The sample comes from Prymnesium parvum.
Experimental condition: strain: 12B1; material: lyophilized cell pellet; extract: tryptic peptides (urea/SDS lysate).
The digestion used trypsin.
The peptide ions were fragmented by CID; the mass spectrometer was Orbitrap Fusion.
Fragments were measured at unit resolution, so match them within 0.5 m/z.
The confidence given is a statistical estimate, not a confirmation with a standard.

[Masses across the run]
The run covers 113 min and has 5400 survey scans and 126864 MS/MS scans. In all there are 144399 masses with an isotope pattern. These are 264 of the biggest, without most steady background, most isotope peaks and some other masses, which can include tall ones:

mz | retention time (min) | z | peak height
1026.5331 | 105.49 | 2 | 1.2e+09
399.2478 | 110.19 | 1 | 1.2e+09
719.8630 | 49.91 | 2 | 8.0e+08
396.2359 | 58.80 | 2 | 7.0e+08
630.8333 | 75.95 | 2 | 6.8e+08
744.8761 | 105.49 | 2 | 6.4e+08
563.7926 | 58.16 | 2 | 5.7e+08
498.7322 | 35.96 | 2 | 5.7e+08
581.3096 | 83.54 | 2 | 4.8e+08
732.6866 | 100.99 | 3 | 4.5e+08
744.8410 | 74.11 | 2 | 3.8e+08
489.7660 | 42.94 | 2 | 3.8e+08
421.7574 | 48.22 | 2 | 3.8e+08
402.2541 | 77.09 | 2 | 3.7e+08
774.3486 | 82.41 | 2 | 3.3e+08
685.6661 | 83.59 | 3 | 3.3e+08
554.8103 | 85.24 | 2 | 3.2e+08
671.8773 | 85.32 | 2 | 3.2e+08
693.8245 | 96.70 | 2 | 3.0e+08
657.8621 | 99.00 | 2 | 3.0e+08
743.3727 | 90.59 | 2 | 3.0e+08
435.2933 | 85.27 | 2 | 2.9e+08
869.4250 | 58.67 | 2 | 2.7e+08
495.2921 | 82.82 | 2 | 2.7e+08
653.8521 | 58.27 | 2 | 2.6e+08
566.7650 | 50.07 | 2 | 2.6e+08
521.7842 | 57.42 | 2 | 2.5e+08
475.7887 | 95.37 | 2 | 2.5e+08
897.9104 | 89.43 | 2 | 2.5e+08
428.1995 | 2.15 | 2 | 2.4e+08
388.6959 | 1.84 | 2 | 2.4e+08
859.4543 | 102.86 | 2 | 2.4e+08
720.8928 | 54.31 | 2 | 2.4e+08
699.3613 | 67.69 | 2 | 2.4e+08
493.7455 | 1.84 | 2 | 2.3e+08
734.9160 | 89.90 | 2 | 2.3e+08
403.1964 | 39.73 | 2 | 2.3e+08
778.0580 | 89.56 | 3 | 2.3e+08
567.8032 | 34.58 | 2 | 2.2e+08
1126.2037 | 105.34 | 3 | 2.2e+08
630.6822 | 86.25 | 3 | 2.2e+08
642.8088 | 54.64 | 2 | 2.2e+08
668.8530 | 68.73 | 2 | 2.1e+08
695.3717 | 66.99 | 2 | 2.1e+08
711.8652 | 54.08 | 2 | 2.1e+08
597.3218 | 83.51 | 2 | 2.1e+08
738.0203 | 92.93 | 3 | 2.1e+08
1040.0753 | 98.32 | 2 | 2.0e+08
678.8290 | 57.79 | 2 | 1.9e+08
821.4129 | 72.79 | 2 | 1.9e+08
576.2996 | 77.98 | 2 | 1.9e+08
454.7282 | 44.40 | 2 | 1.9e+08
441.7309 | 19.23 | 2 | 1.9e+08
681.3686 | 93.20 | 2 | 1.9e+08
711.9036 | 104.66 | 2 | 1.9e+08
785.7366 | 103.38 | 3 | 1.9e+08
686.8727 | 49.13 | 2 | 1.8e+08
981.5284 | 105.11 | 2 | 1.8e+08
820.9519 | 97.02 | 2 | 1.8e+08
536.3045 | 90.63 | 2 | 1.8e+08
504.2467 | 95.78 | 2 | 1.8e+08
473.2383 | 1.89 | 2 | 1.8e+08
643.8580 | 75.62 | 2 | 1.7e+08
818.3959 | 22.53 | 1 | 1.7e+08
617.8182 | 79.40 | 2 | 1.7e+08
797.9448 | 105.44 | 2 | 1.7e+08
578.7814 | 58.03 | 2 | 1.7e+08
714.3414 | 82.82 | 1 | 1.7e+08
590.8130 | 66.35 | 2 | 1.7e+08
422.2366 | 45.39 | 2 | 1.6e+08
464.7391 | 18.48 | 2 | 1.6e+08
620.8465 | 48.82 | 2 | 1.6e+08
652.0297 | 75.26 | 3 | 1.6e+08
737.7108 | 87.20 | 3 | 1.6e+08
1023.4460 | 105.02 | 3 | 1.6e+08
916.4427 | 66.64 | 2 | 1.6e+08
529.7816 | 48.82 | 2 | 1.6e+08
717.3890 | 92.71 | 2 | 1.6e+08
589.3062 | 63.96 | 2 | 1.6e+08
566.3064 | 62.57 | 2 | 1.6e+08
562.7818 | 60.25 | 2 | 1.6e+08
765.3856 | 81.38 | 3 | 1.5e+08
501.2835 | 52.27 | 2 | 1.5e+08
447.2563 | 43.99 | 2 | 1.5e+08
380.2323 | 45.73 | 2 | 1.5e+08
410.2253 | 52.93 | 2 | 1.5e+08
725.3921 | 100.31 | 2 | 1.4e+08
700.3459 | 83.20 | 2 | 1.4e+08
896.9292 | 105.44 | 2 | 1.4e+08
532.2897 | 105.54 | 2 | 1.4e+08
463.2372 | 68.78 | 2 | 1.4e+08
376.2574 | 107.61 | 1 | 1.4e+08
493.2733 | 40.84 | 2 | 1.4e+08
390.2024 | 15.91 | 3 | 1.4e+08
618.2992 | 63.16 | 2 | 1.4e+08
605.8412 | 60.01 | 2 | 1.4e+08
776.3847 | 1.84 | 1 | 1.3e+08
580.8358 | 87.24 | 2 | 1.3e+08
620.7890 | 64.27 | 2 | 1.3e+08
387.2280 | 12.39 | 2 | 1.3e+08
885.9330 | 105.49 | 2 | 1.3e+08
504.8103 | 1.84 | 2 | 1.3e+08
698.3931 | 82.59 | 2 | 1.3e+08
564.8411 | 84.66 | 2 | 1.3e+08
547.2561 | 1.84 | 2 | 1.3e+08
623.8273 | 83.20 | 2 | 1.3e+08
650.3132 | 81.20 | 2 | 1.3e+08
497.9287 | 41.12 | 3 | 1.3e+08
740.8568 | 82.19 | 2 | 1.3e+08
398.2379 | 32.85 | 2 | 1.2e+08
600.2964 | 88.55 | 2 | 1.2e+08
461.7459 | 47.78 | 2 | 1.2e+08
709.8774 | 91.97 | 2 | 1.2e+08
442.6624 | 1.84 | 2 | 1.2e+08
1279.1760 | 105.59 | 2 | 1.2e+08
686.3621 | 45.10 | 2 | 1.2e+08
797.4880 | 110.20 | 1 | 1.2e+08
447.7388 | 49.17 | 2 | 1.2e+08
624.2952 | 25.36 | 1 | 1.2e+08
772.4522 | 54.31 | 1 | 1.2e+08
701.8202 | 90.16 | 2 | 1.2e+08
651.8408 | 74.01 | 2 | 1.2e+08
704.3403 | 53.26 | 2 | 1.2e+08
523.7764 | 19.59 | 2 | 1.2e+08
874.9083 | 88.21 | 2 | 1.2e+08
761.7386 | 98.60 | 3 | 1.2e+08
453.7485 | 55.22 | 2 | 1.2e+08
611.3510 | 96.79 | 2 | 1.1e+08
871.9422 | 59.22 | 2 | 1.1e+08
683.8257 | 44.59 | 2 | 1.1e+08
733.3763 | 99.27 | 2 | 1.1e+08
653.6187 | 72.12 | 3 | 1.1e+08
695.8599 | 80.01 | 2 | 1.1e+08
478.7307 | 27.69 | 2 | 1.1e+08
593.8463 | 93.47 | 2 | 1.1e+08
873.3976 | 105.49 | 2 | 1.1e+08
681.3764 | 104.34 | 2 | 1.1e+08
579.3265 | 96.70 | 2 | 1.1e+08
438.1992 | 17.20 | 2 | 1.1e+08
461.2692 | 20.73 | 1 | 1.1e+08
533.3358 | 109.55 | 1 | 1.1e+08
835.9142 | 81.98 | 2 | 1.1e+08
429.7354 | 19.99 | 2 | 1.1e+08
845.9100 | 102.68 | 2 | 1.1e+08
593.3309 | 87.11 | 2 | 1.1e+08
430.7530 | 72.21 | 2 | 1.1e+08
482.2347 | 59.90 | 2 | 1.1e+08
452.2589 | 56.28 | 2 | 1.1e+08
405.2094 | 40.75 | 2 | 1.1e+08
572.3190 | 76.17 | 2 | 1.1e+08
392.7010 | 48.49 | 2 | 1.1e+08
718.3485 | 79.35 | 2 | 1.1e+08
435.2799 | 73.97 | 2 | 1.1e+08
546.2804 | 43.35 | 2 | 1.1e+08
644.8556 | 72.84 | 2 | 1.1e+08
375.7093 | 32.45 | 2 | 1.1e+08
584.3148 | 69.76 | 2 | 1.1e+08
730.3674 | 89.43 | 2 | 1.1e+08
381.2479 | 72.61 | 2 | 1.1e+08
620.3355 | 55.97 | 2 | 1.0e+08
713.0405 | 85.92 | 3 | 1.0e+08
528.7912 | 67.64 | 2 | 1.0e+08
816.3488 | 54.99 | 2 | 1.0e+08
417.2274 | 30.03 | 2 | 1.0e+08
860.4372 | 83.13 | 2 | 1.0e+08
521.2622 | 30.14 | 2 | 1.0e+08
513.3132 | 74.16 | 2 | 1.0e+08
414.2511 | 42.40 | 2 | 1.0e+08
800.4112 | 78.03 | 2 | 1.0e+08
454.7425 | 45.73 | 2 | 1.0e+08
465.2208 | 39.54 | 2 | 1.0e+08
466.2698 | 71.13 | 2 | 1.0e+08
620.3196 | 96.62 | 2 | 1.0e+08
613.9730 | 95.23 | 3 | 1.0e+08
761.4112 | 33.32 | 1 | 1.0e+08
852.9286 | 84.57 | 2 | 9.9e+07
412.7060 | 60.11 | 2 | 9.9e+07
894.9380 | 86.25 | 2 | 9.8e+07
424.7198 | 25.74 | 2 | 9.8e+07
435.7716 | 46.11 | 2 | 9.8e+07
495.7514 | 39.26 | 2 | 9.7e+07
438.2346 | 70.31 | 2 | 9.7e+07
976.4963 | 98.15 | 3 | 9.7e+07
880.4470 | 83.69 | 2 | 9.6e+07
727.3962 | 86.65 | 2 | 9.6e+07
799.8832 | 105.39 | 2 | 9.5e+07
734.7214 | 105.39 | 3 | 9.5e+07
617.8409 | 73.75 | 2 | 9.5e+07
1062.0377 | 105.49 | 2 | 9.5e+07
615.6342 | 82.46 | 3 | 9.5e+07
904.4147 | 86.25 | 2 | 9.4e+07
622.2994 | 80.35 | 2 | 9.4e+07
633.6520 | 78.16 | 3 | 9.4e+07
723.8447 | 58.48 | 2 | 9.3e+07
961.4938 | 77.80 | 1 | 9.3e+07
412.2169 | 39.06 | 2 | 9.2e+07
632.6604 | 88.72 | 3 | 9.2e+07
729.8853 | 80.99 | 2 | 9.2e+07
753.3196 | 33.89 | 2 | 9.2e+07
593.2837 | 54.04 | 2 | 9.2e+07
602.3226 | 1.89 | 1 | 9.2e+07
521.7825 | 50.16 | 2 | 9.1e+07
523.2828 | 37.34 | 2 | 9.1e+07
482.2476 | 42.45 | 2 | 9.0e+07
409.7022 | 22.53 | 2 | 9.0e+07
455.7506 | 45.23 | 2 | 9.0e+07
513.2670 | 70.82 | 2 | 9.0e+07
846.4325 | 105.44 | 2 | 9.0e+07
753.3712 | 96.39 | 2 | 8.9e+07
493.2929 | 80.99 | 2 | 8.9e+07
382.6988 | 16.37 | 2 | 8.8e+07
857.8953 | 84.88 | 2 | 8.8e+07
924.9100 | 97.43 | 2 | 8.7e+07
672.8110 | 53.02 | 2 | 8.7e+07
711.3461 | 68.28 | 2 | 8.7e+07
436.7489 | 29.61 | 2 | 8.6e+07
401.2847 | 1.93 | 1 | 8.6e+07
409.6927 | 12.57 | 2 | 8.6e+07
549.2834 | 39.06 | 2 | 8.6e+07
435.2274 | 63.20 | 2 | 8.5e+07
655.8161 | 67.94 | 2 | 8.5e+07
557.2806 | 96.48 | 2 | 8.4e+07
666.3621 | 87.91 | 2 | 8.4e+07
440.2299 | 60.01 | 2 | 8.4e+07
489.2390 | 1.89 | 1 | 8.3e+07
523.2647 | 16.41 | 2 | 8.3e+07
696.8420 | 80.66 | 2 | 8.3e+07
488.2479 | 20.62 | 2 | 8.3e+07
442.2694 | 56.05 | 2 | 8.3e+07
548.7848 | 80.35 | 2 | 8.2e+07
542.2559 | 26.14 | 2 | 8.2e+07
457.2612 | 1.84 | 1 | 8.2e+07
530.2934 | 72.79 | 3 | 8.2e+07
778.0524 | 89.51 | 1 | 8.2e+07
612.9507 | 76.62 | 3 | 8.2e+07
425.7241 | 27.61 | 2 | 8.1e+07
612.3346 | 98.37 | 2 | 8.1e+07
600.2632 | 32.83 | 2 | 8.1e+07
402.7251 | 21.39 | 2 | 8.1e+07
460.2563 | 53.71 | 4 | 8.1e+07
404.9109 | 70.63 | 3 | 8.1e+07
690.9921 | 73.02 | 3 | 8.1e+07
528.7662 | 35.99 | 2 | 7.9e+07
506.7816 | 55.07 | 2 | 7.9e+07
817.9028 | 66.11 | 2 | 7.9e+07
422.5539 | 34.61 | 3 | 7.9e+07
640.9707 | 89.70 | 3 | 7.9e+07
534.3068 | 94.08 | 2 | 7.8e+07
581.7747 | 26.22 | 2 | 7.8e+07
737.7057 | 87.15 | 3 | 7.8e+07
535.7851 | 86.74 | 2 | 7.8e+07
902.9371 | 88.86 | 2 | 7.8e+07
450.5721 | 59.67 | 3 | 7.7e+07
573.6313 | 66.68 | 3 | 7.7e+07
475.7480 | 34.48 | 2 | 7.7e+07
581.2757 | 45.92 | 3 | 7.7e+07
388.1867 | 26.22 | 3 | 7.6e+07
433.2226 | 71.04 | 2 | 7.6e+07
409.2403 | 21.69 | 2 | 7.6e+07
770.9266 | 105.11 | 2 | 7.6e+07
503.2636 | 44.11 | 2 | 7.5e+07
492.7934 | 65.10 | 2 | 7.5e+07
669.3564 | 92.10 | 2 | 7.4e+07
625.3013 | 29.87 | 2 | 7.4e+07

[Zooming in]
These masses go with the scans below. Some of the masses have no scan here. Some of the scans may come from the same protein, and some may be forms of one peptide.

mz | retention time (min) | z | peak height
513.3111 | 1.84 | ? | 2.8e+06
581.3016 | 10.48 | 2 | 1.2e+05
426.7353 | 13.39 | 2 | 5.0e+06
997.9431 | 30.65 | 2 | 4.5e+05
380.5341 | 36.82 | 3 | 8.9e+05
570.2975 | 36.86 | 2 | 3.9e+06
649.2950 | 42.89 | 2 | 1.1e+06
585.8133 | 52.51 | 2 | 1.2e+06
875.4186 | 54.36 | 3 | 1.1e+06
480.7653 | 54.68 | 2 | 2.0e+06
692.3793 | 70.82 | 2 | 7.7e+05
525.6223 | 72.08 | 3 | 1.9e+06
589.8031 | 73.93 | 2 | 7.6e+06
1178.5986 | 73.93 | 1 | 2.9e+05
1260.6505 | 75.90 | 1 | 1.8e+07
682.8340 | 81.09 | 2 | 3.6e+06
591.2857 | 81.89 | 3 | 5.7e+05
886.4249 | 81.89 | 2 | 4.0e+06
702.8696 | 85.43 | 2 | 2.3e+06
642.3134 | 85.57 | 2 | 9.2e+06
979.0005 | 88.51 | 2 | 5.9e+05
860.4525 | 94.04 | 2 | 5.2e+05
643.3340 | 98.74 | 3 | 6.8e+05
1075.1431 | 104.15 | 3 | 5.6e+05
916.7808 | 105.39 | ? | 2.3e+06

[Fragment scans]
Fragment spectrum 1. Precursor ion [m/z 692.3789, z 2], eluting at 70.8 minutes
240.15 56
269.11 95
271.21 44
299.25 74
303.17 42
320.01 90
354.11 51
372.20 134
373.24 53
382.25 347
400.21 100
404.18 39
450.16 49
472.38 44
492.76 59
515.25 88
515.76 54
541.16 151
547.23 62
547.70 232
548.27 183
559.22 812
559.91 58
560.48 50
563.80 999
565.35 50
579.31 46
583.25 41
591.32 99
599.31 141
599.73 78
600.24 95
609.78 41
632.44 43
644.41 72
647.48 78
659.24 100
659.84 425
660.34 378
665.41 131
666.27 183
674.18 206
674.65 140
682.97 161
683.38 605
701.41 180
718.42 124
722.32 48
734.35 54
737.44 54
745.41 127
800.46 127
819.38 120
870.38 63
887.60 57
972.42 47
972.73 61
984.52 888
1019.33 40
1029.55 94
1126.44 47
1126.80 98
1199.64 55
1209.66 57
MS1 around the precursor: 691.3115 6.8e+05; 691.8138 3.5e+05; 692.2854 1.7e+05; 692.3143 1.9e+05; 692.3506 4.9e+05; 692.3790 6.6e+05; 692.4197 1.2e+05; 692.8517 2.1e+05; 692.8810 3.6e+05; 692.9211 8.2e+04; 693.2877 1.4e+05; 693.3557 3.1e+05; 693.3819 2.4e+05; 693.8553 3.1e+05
What each peak is: 472.38 = y4; 644.41 = y6 +GD; 701.41 = y7 +G; 800.46 = y8 +V; 887.60 = y9 +S; 984.52 = y10 +P; 492.76 = y10(2+); 1199.64 = y13 +GGT; 299.25 = b4; 400.21 = b5 +T; 1209.66 = b14; 870.38 = y9-NH3; 591.32 = y13-H2O(2+); 382.25 = b5-H2O; 665.41 = b8-H2O; 722.32 = b9-H2O; 372.20 = a5
Assignment: IAGGTPSVGGDALLR (99%)

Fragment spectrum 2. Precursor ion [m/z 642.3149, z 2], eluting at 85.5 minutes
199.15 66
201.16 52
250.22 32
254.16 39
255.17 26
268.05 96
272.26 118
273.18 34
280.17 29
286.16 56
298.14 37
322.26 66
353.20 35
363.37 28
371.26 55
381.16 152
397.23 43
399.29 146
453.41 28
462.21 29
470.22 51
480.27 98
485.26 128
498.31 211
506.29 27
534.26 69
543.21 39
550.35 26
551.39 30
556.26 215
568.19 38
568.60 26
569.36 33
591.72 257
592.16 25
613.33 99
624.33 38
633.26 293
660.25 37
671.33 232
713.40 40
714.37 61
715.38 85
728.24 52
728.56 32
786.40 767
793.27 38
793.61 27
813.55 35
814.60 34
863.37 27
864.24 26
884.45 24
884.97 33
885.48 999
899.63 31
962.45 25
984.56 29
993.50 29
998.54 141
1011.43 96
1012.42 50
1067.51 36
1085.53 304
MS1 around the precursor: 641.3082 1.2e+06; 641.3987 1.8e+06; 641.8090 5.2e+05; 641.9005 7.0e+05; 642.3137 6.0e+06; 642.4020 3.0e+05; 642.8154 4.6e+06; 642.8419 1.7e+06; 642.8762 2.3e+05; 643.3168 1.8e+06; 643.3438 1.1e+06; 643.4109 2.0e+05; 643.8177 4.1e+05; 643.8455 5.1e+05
What each peak is: 322.26 = y2 +FR; 485.26 = y3 +Y; 556.26 = y4 +A; 671.33 = y5 +D; 786.40 = y6 +D; 885.48 = y7 +V; 998.54 = y8 +L; 1085.53 = y9 +S; 591.72 = y10(2+) +P; 199.15 = b2 +TP; 286.16 = b3 +S; 399.29 = b4 +L; 498.31 = b5 +V; 613.33 = b6 +D; 962.45 = b9 +DAY; 1067.51 = y9-H2O; 268.05 = b3-H2O; 381.16 = b4-H2O; 480.27 = b5-H2O; 371.26 = a4; 633.26 = precursor-H2O(2+)
Assignment: TPSLVDDAYFR (99%)

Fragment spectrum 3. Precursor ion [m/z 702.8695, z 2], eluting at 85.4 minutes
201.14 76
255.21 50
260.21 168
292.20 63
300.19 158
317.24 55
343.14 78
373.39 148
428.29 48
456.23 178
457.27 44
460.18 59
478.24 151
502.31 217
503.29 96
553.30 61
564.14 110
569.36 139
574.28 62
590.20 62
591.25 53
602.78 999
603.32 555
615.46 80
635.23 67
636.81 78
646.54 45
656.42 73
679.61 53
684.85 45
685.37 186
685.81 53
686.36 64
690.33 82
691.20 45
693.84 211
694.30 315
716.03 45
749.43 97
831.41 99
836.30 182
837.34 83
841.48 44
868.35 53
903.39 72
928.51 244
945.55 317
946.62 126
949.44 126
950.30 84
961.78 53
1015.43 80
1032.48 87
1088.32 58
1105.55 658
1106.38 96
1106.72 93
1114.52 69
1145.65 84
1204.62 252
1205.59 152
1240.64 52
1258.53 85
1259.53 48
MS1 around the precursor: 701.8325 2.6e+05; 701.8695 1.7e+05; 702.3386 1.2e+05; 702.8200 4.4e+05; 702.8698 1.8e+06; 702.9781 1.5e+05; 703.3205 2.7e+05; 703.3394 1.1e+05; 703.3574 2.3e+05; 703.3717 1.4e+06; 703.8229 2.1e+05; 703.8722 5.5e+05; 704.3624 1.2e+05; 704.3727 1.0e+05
What each peak is: 260.21 = y2 +LK; 373.39 = y3 +I; 502.31 = y4 +E; 615.46 = y5 +L; 831.41 = y7 +ES; 945.55 = y8 +N; 1105.55 = y9 +C[Carbamidomethyl]; 553.30 = y9(2+); 1204.62 = y10 +V; 602.78 = y10(2+); 201.14 = b2 +SI; 300.19 = b3 +V; 460.18 = b4 +C[Carbamidomethyl]; 574.28 = b5 +N; 903.39 = b8 +ESL; 1032.48 = b9 +E; 1145.65 = b10 +I; 1258.53 = b11 +L; 928.51 = y8-NH3; 1015.43 = b9-NH3; 1240.64 = b11-H2O; 685.37 = y6-NH3 or b6-H2O; 694.30 = precursor-H2O(2+); 503.29 = y4+i; 946.62 = y8+i; 1106.38 = y9+i; 1205.59 = y10+i; 1259.53 = b11+i
Assignment: SIVC[Carbamidomethyl]NESLEILK (99%)

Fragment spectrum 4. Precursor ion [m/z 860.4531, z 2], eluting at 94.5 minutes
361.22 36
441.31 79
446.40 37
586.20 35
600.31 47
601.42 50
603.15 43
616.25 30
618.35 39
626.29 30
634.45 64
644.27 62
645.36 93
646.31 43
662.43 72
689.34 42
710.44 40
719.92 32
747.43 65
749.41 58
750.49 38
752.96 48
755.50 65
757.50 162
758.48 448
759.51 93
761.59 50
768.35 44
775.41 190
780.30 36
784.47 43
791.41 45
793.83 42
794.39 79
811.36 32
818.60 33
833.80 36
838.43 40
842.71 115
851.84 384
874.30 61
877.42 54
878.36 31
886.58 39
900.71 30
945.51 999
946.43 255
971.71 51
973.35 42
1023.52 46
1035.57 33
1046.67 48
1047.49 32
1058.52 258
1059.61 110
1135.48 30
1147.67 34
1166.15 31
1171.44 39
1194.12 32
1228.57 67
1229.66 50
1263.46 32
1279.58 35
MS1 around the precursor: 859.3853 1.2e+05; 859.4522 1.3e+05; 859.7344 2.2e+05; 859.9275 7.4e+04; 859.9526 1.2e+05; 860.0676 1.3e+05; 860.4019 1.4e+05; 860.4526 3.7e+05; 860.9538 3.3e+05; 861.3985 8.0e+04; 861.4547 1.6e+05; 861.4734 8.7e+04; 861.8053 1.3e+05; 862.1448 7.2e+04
What each peak is: 441.31 = y4; 749.41 = y7 +HNG; 945.51 = y9 +PV; 1058.52 = y10 +I; 662.43 = b6; 775.41 = b7 +I; 971.71 = b9 +PV; 645.36 = b6-NH3; 757.50 = b7-H2O; 758.48 = b7-NH3; 634.45 = a6; 747.43 = a7; 851.84 = precursor-H2O(2+); 646.31 = b6-NH3+i; 759.51 = b7-NH3+i; 946.43 = y9+i; 1059.61 = y10+i
Assignment: LNTYGIIPVHNGPPLD (99%)

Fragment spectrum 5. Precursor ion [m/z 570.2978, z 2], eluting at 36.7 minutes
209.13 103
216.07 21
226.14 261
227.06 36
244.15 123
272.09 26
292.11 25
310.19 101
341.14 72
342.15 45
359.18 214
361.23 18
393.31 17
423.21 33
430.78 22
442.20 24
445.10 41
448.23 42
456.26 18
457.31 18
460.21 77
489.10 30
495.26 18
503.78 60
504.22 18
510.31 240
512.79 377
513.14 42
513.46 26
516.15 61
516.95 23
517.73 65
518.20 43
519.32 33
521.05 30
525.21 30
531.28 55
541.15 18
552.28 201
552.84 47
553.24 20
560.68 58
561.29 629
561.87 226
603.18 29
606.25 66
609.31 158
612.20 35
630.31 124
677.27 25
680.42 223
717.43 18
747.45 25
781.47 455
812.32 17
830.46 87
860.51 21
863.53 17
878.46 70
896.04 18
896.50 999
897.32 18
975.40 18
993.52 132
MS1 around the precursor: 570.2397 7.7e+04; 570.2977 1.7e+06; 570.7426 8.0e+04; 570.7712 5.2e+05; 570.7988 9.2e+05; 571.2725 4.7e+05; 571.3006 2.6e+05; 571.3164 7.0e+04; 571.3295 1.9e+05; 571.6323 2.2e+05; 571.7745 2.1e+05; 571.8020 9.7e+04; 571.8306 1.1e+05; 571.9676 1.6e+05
What each peak is: 310.19 = y2 +YK; 423.21 = y3 +L; 510.31 = y4 +S; 609.31 = y5 +V; 680.42 = y6 +A; 781.47 = y7 +T; 896.50 = y8 +D; 512.79 = y9(2+) +K; 244.15 = b2 +DK; 359.18 = b3 +D; 460.21 = b4 +T; 531.28 = b5 +A; 630.31 = b6 +V; 830.46 = b8 +SL; 993.52 = b9 +Y; 292.11 = y2-H2O; 878.46 = y8-H2O; 226.14 = b2-H2O; 341.14 = b3-H2O; 442.20 = b4-H2O; 216.07 = a2; 561.29 = precursor-H2O(2+); 897.32 = y8+i
Assignment: DKDTAVSLYK (99%)

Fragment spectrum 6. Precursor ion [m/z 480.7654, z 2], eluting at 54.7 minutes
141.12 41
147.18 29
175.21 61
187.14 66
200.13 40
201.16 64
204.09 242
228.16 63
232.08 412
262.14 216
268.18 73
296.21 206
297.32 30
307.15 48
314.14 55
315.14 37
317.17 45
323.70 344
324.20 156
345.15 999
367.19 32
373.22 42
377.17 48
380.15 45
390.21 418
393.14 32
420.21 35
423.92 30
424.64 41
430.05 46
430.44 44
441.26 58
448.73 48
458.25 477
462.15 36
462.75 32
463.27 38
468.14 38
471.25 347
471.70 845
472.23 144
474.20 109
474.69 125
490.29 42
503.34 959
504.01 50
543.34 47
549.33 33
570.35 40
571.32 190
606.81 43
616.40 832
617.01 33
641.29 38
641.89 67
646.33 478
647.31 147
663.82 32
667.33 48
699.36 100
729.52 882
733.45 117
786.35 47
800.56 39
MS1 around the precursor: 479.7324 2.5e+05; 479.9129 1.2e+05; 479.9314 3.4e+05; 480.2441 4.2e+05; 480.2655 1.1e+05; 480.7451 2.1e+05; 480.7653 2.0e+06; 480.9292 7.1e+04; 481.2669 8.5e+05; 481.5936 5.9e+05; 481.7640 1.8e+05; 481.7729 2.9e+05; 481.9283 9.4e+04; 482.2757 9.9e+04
What each peak is: 175.21 = y1 +R; 262.14 = y2 +S; 390.21 = y3 +Q; 503.34 = y4 +L; 616.40 = y5 +L; 729.52 = y6 +L; 800.56 = y7 +A; 232.08 = b2 +C[Carbamidomethyl]A; 345.15 = b3 +L; 458.25 = b4 +L; 571.32 = b5 +L; 699.36 = b6 +Q; 786.35 = b7 +S; 373.22 = y3-NH3; 204.09 = a2; 317.17 = a3; 543.34 = a5; 471.70 = precursor-H2O(2+)
Assignment: C[Carbamidomethyl]ALLLQSR (99%)

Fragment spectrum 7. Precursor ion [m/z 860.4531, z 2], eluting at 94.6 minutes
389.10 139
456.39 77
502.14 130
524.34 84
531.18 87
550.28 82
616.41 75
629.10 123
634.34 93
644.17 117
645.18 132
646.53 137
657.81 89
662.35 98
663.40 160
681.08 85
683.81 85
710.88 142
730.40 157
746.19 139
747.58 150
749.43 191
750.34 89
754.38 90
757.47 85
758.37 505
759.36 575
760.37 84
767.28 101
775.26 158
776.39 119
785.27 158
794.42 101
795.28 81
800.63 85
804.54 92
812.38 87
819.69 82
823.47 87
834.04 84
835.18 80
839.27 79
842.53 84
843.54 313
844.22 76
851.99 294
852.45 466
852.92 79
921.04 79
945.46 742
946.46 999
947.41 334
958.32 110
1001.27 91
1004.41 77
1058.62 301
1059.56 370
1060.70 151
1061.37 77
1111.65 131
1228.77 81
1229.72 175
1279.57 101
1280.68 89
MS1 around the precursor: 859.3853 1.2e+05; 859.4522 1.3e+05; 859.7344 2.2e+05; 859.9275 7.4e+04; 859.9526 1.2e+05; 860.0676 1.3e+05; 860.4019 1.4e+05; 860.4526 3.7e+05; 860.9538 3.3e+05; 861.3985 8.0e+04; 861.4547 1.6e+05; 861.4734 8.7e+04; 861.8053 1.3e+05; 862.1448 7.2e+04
The same precursor as scan 4 and at about the same time. The peaks in common include that scan's b6, b7, y7, y9 and y10.
What each peak is: 749.43 = y7; 945.46 = y9 +PV; 1058.62 = y10 +I; 1228.77 = y12 +GI; 662.35 = b6; 775.26 = b7 +I; 1279.57 = b12; 531.18 = b5-H2O; 757.47 = b7-H2O; 758.37 = b7-NH3; 634.34 = a6; 750.34 = y7+i; 1280.68 = b12+i
Assignment: LNTYGIIPVHNGPPLD (90%)

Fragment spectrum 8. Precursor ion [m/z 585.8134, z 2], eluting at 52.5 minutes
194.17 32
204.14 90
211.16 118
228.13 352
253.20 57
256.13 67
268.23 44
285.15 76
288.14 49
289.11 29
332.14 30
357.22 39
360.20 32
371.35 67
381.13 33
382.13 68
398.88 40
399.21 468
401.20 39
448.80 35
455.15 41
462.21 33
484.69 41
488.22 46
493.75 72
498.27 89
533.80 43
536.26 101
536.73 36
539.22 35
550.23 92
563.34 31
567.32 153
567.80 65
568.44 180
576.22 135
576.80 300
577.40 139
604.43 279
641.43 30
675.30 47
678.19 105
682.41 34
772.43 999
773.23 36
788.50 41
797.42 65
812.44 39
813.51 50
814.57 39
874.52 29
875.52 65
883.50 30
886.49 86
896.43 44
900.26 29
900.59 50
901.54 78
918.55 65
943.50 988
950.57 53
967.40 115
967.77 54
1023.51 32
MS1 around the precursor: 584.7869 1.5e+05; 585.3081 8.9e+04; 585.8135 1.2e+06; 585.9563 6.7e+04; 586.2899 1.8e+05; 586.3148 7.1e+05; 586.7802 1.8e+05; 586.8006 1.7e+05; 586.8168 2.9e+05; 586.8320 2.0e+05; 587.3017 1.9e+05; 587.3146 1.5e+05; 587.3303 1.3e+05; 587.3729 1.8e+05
What each peak is: 204.14 = y2 +GK; 360.20 = y4 +GV; 604.43 = y6 +PF; 675.30 = y7 +A; 772.43 = y8 +P; 886.49 = y9 +N; 943.50 = y10 +G; 536.26 = y11(2+) +Q; 228.13 = b2 +VQ; 399.21 = b4 +GN; 567.32 = b6 +PA; 967.40 = b10; 211.16 = b2-NH3; 268.23 = b3-NH3; 381.13 = b4-H2O; 382.13 = b4-NH3; 550.23 = b6-NH3; 950.57 = b10-NH3; 576.80 = precursor-H2O(2+)
Assignment: VQGNPAPFGVGK (99%)

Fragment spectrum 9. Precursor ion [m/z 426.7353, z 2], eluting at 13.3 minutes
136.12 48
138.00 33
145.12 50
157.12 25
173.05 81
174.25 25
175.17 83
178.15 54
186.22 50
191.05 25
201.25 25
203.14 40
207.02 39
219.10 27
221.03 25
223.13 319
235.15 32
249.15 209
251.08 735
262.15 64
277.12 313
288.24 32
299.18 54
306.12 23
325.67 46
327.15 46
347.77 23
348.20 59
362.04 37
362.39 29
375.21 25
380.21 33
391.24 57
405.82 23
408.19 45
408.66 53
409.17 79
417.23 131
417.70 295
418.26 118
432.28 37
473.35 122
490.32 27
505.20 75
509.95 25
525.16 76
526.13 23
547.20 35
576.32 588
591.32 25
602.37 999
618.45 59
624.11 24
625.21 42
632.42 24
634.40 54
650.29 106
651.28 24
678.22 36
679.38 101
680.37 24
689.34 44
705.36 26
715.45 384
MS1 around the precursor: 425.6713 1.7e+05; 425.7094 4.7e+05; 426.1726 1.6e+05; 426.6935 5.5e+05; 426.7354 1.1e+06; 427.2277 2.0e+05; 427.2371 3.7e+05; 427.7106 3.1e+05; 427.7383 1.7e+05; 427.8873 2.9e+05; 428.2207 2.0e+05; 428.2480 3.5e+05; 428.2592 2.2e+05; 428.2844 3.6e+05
What each peak is: 175.17 = y1 +R; 288.24 = y2 +L; 473.35 = y4 +GQ; 602.37 = y5 +E; 715.45 = y6 +L; 251.08 = b2 +HL; 380.21 = b3 +E; 157.12 = y1-H2O; 547.20 = b5-H2O; 223.13 = a2; 417.70 = precursor-H2O(2+)
Assignment: HLEGQLR (85%) / something else (15%)

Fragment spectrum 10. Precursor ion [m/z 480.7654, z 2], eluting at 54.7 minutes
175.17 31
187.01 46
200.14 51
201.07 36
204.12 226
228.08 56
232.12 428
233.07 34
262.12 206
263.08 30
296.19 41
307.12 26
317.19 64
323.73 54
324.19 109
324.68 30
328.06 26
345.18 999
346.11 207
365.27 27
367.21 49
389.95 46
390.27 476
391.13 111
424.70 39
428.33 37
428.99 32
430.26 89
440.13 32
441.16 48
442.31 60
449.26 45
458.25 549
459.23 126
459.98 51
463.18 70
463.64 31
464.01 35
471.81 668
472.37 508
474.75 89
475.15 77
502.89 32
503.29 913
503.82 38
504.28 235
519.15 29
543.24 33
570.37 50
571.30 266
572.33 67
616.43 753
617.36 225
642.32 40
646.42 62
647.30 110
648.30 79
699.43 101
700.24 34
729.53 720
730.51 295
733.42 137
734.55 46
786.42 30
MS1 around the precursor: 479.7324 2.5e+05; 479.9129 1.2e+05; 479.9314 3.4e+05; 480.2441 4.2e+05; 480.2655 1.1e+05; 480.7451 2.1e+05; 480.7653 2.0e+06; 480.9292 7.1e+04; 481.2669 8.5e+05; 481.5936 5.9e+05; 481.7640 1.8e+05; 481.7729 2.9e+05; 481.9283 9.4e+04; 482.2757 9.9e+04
Same precursor as scan 6 and at about the same time. The peaks in common include scan 6's b6, b7, y1, y2, y3, y4, y5 and y6.
What each peak is: 175.17 = y1 +R; 262.12 = y2 +S; 390.27 = y3 +Q; 503.29 = y4 +L; 616.43 = y5 +L; 729.53 = y6 +L; 365.27 = y6(2+); 232.12 = b2 +C[Carbamidomethyl]A; 345.18 = b3 +L; 458.25 = b4 +L; 571.30 = b5 +L; 699.43 = b6 +Q; 786.42 = b7 +S; 204.12 = a2; 317.19 = a3; 430.26 = a4; 471.81 = precursor-H2O(2+); 391.13 = y3+i; 459.23 = b4+i; 572.33 = b5+i; 617.36 = y5+i; 700.24 = b6+i; 730.51 = y6+i
Assignment: C[Carbamidomethyl]ALLLQSR (99%)

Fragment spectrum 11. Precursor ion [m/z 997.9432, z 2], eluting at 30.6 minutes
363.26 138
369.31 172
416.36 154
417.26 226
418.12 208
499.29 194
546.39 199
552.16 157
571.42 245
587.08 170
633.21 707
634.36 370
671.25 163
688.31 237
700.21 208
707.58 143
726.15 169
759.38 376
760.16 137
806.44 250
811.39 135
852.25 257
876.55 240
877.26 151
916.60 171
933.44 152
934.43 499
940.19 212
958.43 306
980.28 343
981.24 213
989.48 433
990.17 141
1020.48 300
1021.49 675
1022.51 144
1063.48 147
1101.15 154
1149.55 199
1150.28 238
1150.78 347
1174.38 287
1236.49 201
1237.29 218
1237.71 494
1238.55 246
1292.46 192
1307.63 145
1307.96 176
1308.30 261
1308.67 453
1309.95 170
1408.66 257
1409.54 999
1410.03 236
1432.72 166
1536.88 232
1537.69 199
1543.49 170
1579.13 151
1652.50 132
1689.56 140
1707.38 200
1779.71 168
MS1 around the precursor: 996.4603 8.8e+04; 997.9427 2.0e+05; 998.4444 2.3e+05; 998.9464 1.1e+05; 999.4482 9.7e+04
What each peak is: 417.26 = y5; 546.39 = y6 +E; 633.21 = y7 +S; 876.55 = y10 +ATA; 933.44 = y11 +G; 1020.48 = y12 +S; 1149.55 = y13 +E; 1236.49 = y14 +S; 1307.63 = y15 +A; 1408.66 = y16 +T; 1536.88 = y18 +GA; 688.31 = b8; 759.38 = b9 +A; 499.29 = b6-NH3; 671.25 = b8-NH3; 958.43 = b11-NH3; 634.36 = y7+i; 1537.69 = y18+i
Assignment: ANASDGATASESGATASEGAAAK (99%)

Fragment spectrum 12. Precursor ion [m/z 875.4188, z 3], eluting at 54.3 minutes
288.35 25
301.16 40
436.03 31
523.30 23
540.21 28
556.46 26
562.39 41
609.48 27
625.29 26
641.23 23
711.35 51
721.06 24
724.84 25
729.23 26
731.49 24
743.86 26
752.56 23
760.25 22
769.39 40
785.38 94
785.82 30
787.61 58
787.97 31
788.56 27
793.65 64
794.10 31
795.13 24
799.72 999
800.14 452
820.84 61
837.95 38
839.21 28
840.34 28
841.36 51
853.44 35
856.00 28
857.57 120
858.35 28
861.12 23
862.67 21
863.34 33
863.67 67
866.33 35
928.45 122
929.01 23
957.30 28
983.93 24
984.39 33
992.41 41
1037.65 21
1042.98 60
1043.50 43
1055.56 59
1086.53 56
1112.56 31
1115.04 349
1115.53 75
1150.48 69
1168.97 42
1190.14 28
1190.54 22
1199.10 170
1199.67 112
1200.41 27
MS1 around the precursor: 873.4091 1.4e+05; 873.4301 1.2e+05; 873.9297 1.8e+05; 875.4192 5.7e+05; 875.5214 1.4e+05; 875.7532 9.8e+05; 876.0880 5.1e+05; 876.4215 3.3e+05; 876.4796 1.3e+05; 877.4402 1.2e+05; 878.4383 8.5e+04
What each peak is: 288.35 = y2 +LR; 625.29 = y5 +HAE; 841.36 = y7 +SE; 1112.56 = y10 +GVD; 928.45 = y18(2+); 1042.98 = y20(2+) +TQ; 1086.53 = y21(2+) +S; 1115.04 = y22(2+) +G; 1199.10 = y24(2+) +PA; 799.72 = y24(3+); 540.21 = b6; 641.23 = b7 +T; 769.39 = b8 +Q; 984.39 = b10 +TN; 523.30 = b6-NH3; 853.44 = b9-NH3; 785.38 = y15(2+) or b17(2+)
Assignment: LNPAGSTQTNAPTASTGVDSEHAELR (99%)

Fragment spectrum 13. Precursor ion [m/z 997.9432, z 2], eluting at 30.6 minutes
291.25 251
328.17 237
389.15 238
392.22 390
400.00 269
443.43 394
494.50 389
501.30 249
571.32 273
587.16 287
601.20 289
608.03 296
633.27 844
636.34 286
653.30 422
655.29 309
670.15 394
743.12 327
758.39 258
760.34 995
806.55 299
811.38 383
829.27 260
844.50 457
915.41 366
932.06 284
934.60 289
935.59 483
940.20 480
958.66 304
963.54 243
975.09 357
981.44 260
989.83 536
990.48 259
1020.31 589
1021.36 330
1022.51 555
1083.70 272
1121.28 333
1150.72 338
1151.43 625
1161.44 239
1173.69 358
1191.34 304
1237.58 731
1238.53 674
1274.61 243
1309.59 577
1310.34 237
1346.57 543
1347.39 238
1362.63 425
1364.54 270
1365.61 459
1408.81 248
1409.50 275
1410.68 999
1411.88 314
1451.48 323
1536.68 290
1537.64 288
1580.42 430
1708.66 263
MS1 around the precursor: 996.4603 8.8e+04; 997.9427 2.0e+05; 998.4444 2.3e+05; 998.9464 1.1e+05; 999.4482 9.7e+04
Same precursor as scan 11 and at about the same time. Shared peaks include that scan's y7, y12, y16 and y18.
What each peak is: 633.27 = y7; 1020.31 = y12; 1408.81 = y16; 1536.68 = y18 +GA; 587.16 = b7; 1362.63 = b16; 670.15 = b8-H2O; 829.27 = b10-NH3; 1274.61 = b15-NH3; 1021.36 = y12+i; 1537.64 = y18+i
Assignment: ANASDGATASESGATASEGAAAK (60%) / something else (40%)

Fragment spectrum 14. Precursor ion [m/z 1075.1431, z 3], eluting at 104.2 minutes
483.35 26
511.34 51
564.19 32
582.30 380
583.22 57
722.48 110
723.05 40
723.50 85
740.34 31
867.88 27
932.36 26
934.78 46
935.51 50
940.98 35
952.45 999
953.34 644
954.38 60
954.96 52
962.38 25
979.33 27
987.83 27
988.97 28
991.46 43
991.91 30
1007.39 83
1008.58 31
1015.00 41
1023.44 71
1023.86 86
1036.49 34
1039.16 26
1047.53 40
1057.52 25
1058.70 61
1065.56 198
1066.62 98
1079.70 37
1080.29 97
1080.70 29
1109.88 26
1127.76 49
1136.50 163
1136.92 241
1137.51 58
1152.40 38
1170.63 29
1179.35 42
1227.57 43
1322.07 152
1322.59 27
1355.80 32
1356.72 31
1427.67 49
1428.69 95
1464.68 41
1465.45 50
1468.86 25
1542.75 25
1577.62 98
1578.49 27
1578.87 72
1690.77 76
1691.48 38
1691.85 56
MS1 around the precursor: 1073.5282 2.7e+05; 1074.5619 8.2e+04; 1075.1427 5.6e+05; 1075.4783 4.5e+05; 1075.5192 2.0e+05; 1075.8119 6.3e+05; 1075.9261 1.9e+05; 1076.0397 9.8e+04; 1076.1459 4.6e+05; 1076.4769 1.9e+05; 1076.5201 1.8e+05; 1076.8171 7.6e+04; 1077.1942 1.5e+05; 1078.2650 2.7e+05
What each peak is: 952.45 = y8; 1065.56 = y9 +I; 1322.07 = y24(2+); 483.35 = b6; 582.30 = b7 +V; 1007.39 = b11; 1227.57 = b13 +GY; 1355.80 = b15 +GA; 1023.86 = b21(2+); 1136.92 = b23(2+) +LI; 722.48 = y6-H2O; 1080.29 = b22(2+) or y19(2+); 583.22 = b7+i; 953.34 = y8+i; 1008.58 = b11+i; 1066.62 = y9+i; 1356.72 = b15+i
Assignment: APGDAAVPNTLGYGANDC[Carbamidomethyl]DDALIPDYVNGC[Carbamidomethyl]K (90%)

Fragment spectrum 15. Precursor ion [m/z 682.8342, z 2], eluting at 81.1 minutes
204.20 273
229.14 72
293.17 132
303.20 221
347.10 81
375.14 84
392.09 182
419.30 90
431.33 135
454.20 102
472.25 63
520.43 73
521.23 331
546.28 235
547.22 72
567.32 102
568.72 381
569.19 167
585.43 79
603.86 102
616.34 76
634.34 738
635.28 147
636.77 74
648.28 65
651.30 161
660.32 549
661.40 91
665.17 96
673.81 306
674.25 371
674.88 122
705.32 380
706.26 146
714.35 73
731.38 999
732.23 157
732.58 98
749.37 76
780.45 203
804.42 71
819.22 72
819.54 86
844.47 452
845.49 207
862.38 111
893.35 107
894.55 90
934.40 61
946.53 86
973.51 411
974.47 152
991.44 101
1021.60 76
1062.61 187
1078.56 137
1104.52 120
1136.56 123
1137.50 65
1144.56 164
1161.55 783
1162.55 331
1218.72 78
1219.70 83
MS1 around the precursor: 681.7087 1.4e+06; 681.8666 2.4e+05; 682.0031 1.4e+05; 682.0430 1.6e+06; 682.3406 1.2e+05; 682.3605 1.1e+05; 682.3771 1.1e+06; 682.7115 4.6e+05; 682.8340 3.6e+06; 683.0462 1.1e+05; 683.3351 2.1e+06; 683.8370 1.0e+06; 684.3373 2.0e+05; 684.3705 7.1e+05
What each peak is: 204.20 = y2 +GK; 303.20 = y3 +V; 431.33 = y4 +Q; 546.28 = y5 +D; 660.32 = y6 +N; 731.38 = y7 +A; 844.47 = y8 +L; 973.51 = y9 +E; 1136.56 = y10 +Y; 568.72 = y10(2+); 229.14 = b2 +DL; 392.09 = b3 +Y; 521.23 = b4 +E; 634.34 = b5 +L; 705.32 = b6 +A; 819.54 = b7 +N; 934.40 = b8 +D; 1062.61 = b9 +Q; 1161.55 = b10 +V; 1218.72 = b11 +G; 714.35 = y7-NH3; 616.34 = b5-H2O; 1144.56 = b10-NH3; 674.25 = precursor-H2O(2+); 547.22 = y5+i; 635.28 = b5+i; 661.40 = y6+i; 706.26 = b6+i; 732.23 = y7+i; 845.49 = y8+i; 974.47 = y9+i; 1137.50 = y10+i; 1162.55 = b10+i
Assignment: DLYELANDQVGK (99%)

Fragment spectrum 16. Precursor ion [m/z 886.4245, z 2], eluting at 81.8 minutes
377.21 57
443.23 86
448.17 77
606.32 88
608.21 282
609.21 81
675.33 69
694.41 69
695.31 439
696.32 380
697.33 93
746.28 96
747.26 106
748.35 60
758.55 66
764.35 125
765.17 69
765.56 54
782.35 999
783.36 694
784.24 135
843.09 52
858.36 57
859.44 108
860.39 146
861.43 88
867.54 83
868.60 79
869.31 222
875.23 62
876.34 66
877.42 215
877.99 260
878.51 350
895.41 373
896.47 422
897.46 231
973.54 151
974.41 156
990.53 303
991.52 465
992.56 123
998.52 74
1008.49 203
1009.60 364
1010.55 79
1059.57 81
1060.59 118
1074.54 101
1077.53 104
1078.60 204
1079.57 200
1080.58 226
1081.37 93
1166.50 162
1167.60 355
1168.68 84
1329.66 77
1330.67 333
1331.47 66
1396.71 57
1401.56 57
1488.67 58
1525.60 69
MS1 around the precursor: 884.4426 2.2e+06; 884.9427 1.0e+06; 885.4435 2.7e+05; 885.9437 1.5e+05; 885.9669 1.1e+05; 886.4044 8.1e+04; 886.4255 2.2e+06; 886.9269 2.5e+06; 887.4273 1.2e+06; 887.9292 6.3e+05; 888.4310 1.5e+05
What each peak is: 377.21 = y3 +ETK; 608.21 = y5 +C[Carbamidomethyl]A; 695.31 = y6 +S; 782.35 = y7 +S; 895.41 = y8 +I; 1008.49 = y9 +L; 1079.57 = y10 +A; 1166.50 = y11 +S; 1329.66 = y12 +Y; 443.23 = b5; 606.32 = b6 +Y; 764.35 = b8 +SA; 990.53 = b10 +LI; 1077.53 = b11 +S; 991.52 = y9-NH3; 675.33 = b7-H2O; 746.28 = b8-H2O; 747.26 = b8-NH3; 859.44 = b9-H2O; 860.39 = b9-NH3; 973.54 = b10-NH3; 1059.57 = b11-H2O; 1060.59 = b11-NH3; 609.21 = y5+i; 748.35 = b8-NH3+i; 765.17 = b8+i; 861.43 = b9-NH3+i; 992.56 = y9-NH3+i
Assignment: VNASAYSALISSC[Carbamidomethyl]AETK (99%)

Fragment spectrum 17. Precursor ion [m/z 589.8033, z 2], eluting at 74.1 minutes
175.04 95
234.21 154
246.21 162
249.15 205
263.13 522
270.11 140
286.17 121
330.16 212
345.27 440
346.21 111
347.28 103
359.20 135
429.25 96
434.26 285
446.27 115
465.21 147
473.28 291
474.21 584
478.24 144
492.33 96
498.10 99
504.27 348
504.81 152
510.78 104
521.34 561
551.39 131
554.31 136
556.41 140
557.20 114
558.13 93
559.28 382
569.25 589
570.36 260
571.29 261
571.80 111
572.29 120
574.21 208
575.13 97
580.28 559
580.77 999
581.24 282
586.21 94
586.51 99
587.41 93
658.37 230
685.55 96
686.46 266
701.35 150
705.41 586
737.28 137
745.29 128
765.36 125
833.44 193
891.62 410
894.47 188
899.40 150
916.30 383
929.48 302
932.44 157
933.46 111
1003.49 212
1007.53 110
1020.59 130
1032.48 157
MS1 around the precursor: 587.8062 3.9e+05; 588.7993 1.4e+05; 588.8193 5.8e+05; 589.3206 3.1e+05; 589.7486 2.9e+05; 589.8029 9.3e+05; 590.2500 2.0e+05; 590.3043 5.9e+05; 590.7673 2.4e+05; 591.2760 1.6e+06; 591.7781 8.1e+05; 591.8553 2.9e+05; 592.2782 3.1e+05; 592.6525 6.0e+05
What each peak is: 234.21 = y2 +SK; 347.28 = y3 +L; 434.26 = y4 +S; 521.34 = y5 +S; 705.41 = y7 +LA; 891.62 = y8 +W; 1020.59 = y9 +E; 510.78 = y9(2+); 554.31 = y10(2+) +S; 474.21 = b4; 658.37 = b6 +LA; 745.29 = b7 +S; 1032.48 = b10 +SLS; 504.27 = y5-NH3; 1003.49 = y9-NH3; 270.11 = b3-H2O; 569.25 = b5-H2O; 446.27 = a4 or y8(2+); 580.77 = precursor-H2O(2+); 570.36 = b5-H2O+i
Assignment: ASEWLASSLSK (99%)

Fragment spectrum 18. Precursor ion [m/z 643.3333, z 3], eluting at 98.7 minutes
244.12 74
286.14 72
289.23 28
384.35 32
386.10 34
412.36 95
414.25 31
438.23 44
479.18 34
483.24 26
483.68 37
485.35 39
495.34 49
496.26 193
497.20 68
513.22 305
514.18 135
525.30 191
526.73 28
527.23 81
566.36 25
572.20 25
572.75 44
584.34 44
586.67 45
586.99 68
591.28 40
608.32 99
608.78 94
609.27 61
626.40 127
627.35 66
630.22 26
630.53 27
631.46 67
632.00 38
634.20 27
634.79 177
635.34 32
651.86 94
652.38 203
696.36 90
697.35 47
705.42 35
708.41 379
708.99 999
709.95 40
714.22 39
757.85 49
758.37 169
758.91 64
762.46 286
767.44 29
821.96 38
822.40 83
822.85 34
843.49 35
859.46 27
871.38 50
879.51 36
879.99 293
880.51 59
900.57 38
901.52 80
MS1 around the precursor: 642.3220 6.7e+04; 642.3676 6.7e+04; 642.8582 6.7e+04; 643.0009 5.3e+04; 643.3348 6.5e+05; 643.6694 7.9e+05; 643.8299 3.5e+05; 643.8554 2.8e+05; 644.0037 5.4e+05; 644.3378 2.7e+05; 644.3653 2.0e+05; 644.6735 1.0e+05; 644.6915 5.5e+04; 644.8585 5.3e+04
What each peak is: 630.22 = y5; 767.44 = y6 +H; 483.24 = y8(2+) +VV; 527.23 = y9(2+) +S; 608.78 = y10(2+) +Y; 651.86 = y11(2+) +S; 708.41 = y12(2+) +I; 758.37 = y13(2+) +V; 822.40 = y14(2+) +Q; 879.51 = y15(2+) +D; 286.14 = b3 +GLD; 513.22 = b5 +QV; 626.40 = b6 +I; 496.26 = b5-NH3; 696.36 = b7-NH3; 497.20 = b5-NH3+i; 514.18 = b5+i; 627.35 = b6+i; 697.35 = b7-NH3+i
Assignment: GLDQVISYSVVHPTWAR (99%)

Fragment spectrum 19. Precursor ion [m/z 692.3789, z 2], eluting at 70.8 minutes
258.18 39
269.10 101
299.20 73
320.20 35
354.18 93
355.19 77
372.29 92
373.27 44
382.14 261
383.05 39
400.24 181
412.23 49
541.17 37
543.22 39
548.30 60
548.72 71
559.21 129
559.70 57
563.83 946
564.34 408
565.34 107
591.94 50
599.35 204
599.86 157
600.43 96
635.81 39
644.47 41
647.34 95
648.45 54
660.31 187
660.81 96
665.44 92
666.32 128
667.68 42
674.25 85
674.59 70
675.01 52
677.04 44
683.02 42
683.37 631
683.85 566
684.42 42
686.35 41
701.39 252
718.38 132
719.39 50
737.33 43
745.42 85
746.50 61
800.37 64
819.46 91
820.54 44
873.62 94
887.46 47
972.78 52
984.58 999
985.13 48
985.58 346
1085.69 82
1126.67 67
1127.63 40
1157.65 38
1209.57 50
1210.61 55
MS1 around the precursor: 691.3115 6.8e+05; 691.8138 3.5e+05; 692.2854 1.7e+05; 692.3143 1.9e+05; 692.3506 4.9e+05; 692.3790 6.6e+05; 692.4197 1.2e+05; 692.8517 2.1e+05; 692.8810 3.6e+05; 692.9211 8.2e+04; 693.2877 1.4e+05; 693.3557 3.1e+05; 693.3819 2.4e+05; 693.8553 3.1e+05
The same precursor as scan 1 and at about the same time. Shared peaks include that scan's b4, b5, b14, y6, y7, y9 and y10.
What each peak is: 644.47 = y6; 701.39 = y7 +G; 887.46 = y9 +SV; 984.58 = y10 +P; 1085.69 = y11 +T; 635.81 = y14(2+) +AGG; 299.20 = b4; 400.24 = b5 +T; 1209.57 = b14; 382.14 = b5-H2O; 665.44 = b8-H2O; 372.29 = a5; 683.85 = precursor-H2O(2+); 383.05 = b5-H2O+i
Assignment: IAGGTPSVGGDALLR (99%)

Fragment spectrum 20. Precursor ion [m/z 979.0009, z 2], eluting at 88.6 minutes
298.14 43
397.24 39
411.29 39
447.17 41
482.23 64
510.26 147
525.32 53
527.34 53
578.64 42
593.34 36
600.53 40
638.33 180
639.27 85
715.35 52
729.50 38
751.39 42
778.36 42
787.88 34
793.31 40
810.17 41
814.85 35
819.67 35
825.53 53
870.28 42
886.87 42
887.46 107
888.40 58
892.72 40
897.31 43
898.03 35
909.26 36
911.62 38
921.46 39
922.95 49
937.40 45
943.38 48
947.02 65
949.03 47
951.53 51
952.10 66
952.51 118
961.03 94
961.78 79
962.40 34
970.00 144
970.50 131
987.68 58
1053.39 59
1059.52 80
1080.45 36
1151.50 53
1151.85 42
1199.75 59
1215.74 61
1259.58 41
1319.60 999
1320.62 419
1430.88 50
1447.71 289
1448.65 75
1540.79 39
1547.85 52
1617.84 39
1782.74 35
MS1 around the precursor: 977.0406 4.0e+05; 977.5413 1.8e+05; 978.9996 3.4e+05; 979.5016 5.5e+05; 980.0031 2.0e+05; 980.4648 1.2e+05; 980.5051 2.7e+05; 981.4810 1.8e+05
What each peak is: 729.50 = y6; 1151.50 = y10; 1319.60 = y12 +PA; 1447.71 = y13 +Q; 1617.84 = y15 +AV; 411.29 = b4; 510.26 = b5 +V; 638.33 = b6 +Q; 1540.79 = b15; 1782.74 = b17 +EL; 962.40 = y8-NH3; 482.23 = a5; 778.36 = a8; 970.00 = precursor-H2O(2+); 639.27 = b6+i; 1320.62 = y12+i; 1448.65 = y13+i
Assignment: LPEAVQPAGDSYQALELR (99%)

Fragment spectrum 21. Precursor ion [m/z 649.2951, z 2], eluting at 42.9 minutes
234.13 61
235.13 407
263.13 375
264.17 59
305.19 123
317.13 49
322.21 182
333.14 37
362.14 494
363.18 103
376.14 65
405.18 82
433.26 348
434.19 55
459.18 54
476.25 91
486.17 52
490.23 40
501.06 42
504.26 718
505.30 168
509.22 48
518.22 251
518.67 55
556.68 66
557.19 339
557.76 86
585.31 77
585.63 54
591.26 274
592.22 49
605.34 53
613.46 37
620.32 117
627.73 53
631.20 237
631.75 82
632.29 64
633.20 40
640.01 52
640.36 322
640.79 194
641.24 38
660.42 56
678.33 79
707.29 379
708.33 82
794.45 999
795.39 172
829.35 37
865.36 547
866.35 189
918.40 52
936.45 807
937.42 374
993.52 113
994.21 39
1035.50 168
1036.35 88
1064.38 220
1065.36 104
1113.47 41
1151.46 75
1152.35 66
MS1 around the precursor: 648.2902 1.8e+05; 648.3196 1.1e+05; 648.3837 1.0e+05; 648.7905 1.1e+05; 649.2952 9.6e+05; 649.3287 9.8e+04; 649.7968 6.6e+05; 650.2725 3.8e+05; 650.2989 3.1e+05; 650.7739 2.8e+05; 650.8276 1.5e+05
What each peak is: 234.13 = y2 +SK; 305.19 = y3 +A; 376.14 = y4 +A; 505.30 = y5 +E; 620.32 = y6 +D; 707.29 = y7 +S; 794.45 = y8 +S; 865.36 = y9 +A; 936.45 = y10 +A; 1035.50 = y11 +V; 518.22 = y11(2+); 263.13 = b2 +DF; 362.14 = b3 +V; 433.26 = b4 +A; 504.26 = b5 +A; 591.26 = b6 +S; 678.33 = b7 +S; 993.52 = b10 +DEA; 1064.38 = b11 +A; 1151.46 = b12 +S; 918.40 = y10-H2O; 486.17 = b5-H2O; 660.42 = b7-H2O; 235.13 = a2; 405.18 = a4; 476.25 = a5; 640.36 = precursor-H2O(2+); 363.18 = b3+i; 434.19 = b4+i; 592.22 = b6+i; 708.33 = y7+i; 795.39 = y8+i; 866.35 = y9+i; 937.42 = y10+i; 1036.35 = y11+i; 1065.36 = b11+i; 1152.35 = b12+i
Assignment: DFVAASSDEAASK (99%)

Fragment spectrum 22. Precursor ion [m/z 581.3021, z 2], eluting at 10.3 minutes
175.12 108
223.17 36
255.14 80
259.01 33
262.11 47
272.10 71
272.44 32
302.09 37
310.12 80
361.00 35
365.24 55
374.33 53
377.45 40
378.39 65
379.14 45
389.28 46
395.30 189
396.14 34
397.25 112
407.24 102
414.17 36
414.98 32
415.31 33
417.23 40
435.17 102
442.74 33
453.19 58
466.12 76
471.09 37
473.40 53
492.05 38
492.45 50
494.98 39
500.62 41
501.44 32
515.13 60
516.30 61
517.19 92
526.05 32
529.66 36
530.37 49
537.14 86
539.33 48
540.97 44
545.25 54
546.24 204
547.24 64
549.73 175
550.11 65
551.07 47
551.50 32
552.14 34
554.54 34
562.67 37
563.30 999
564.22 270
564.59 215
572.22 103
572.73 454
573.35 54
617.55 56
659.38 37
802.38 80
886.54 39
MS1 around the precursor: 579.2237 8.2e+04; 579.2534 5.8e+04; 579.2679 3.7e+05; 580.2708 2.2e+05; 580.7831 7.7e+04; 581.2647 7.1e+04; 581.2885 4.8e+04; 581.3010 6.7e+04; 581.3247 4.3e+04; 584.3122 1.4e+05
What each peak is: none
Assignment: no reliable match

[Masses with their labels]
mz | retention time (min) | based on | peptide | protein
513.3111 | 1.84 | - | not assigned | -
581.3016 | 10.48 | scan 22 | not assigned | -
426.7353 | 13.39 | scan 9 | HLEGQLR | PROP1-like PPR domain-containing protein (A0AB34I7K7)
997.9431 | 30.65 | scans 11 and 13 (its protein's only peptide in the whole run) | ANASDGATASESGATASEGAAAK | J domain-containing protein (A0AB34IJA7) (rests on one peptide)
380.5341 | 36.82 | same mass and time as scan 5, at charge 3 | DKDTAVSLYK | PROP1-like PPR domain-containing protein (A0AB34I7K7)
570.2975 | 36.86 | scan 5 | DKDTAVSLYK | PROP1-like PPR domain-containing protein (A0AB34I7K7)
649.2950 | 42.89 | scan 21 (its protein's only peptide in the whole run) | DFVAASSDEAASK | Thiopurine S-methyltransferase (A0AB34J8I2) (rests on one peptide)
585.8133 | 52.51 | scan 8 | VQGNPAPFGVGK | SUI1 domain-containing protein (A0AB34K853)
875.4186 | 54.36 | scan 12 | LNPAGSTQTNAPTASTGVDSEHAELR | SUI1 domain-containing protein (A0AB34K853)
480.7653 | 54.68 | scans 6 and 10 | C[Carbamidomethyl]ALLLQSR | PROP1-like PPR domain-containing protein (A0AB34I7K7)
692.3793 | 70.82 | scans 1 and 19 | IAGGTPSVGGDALLR | Uncharacterized protein (A0AB34K6A2)
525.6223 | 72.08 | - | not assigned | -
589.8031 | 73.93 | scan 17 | ASEWLASSLSK | PROP1-like PPR domain-containing protein (A0AB34I7K7)
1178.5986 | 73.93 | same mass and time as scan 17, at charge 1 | ASEWLASSLSK | PROP1-like PPR domain-containing protein (A0AB34I7K7)
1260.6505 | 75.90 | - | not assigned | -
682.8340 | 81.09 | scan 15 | DLYELANDQVGK | GST C-terminal domain-containing protein (A0AB34K7T5)
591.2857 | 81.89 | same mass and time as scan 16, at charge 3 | VNASAYSALISSC[Carbamidomethyl]AETK | PROP1-like PPR domain-containing protein (A0AB34I7K7)
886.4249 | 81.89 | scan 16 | VNASAYSALISSC[Carbamidomethyl]AETK | PROP1-like PPR domain-containing protein (A0AB34I7K7)
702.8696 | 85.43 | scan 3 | SIVC[Carbamidomethyl]NESLEILK | GST C-terminal domain-containing protein (A0AB34K7T5)
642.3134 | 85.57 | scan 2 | TPSLVDDAYFR | PROP1-like PPR domain-containing protein (A0AB34I7K7)
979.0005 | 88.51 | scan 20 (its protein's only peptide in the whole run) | LPEAVQPAGDSYQALELR | 6-pyruvoyltetrahydropterin synthase (A0AB34JPK6) (rests on one peptide)
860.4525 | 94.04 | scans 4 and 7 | LNTYGIIPVHNGPPLD | GST C-terminal domain-containing protein (A0AB34K7T5)
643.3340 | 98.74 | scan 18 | GLDQVISYSVVHPTWAR | GST C-terminal domain-containing protein (A0AB34K7T5)
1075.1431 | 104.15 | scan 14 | APGDAAVPNTLGYGANDC[Carbamidomethyl]DDALIPDYVNGC[Carbamidomethyl]K | GST C-terminal domain-containing protein (A0AB34K7T5)
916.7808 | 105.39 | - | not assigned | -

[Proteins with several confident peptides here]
- Scans 2, 5, 6, 9, 10, 16 and 17: 6 peptides of PROP1-like PPR domain-containing protein (AB1Y20_016988, A0AB34I7K7). These scans cover residues 191-217, 313-319, 424-445 and 535-542 of its 612 residues.
- Scans 3, 4, 7, 14, 15 and 18: 5 peptides of GST C-terminal domain-containing protein (AB1Y20_000198, A0AB34K7T5). These scans cover residues 95-111, 128-158, 162-173, 186-197 and 349-364 of its 364 residues.
- Scans 8 and 12: 2 peptides of SUI1 domain-containing protein (AB1Y20_000443, A0AB34K853). These scans cover residues 149-160 and 424-449 of its 752 residues.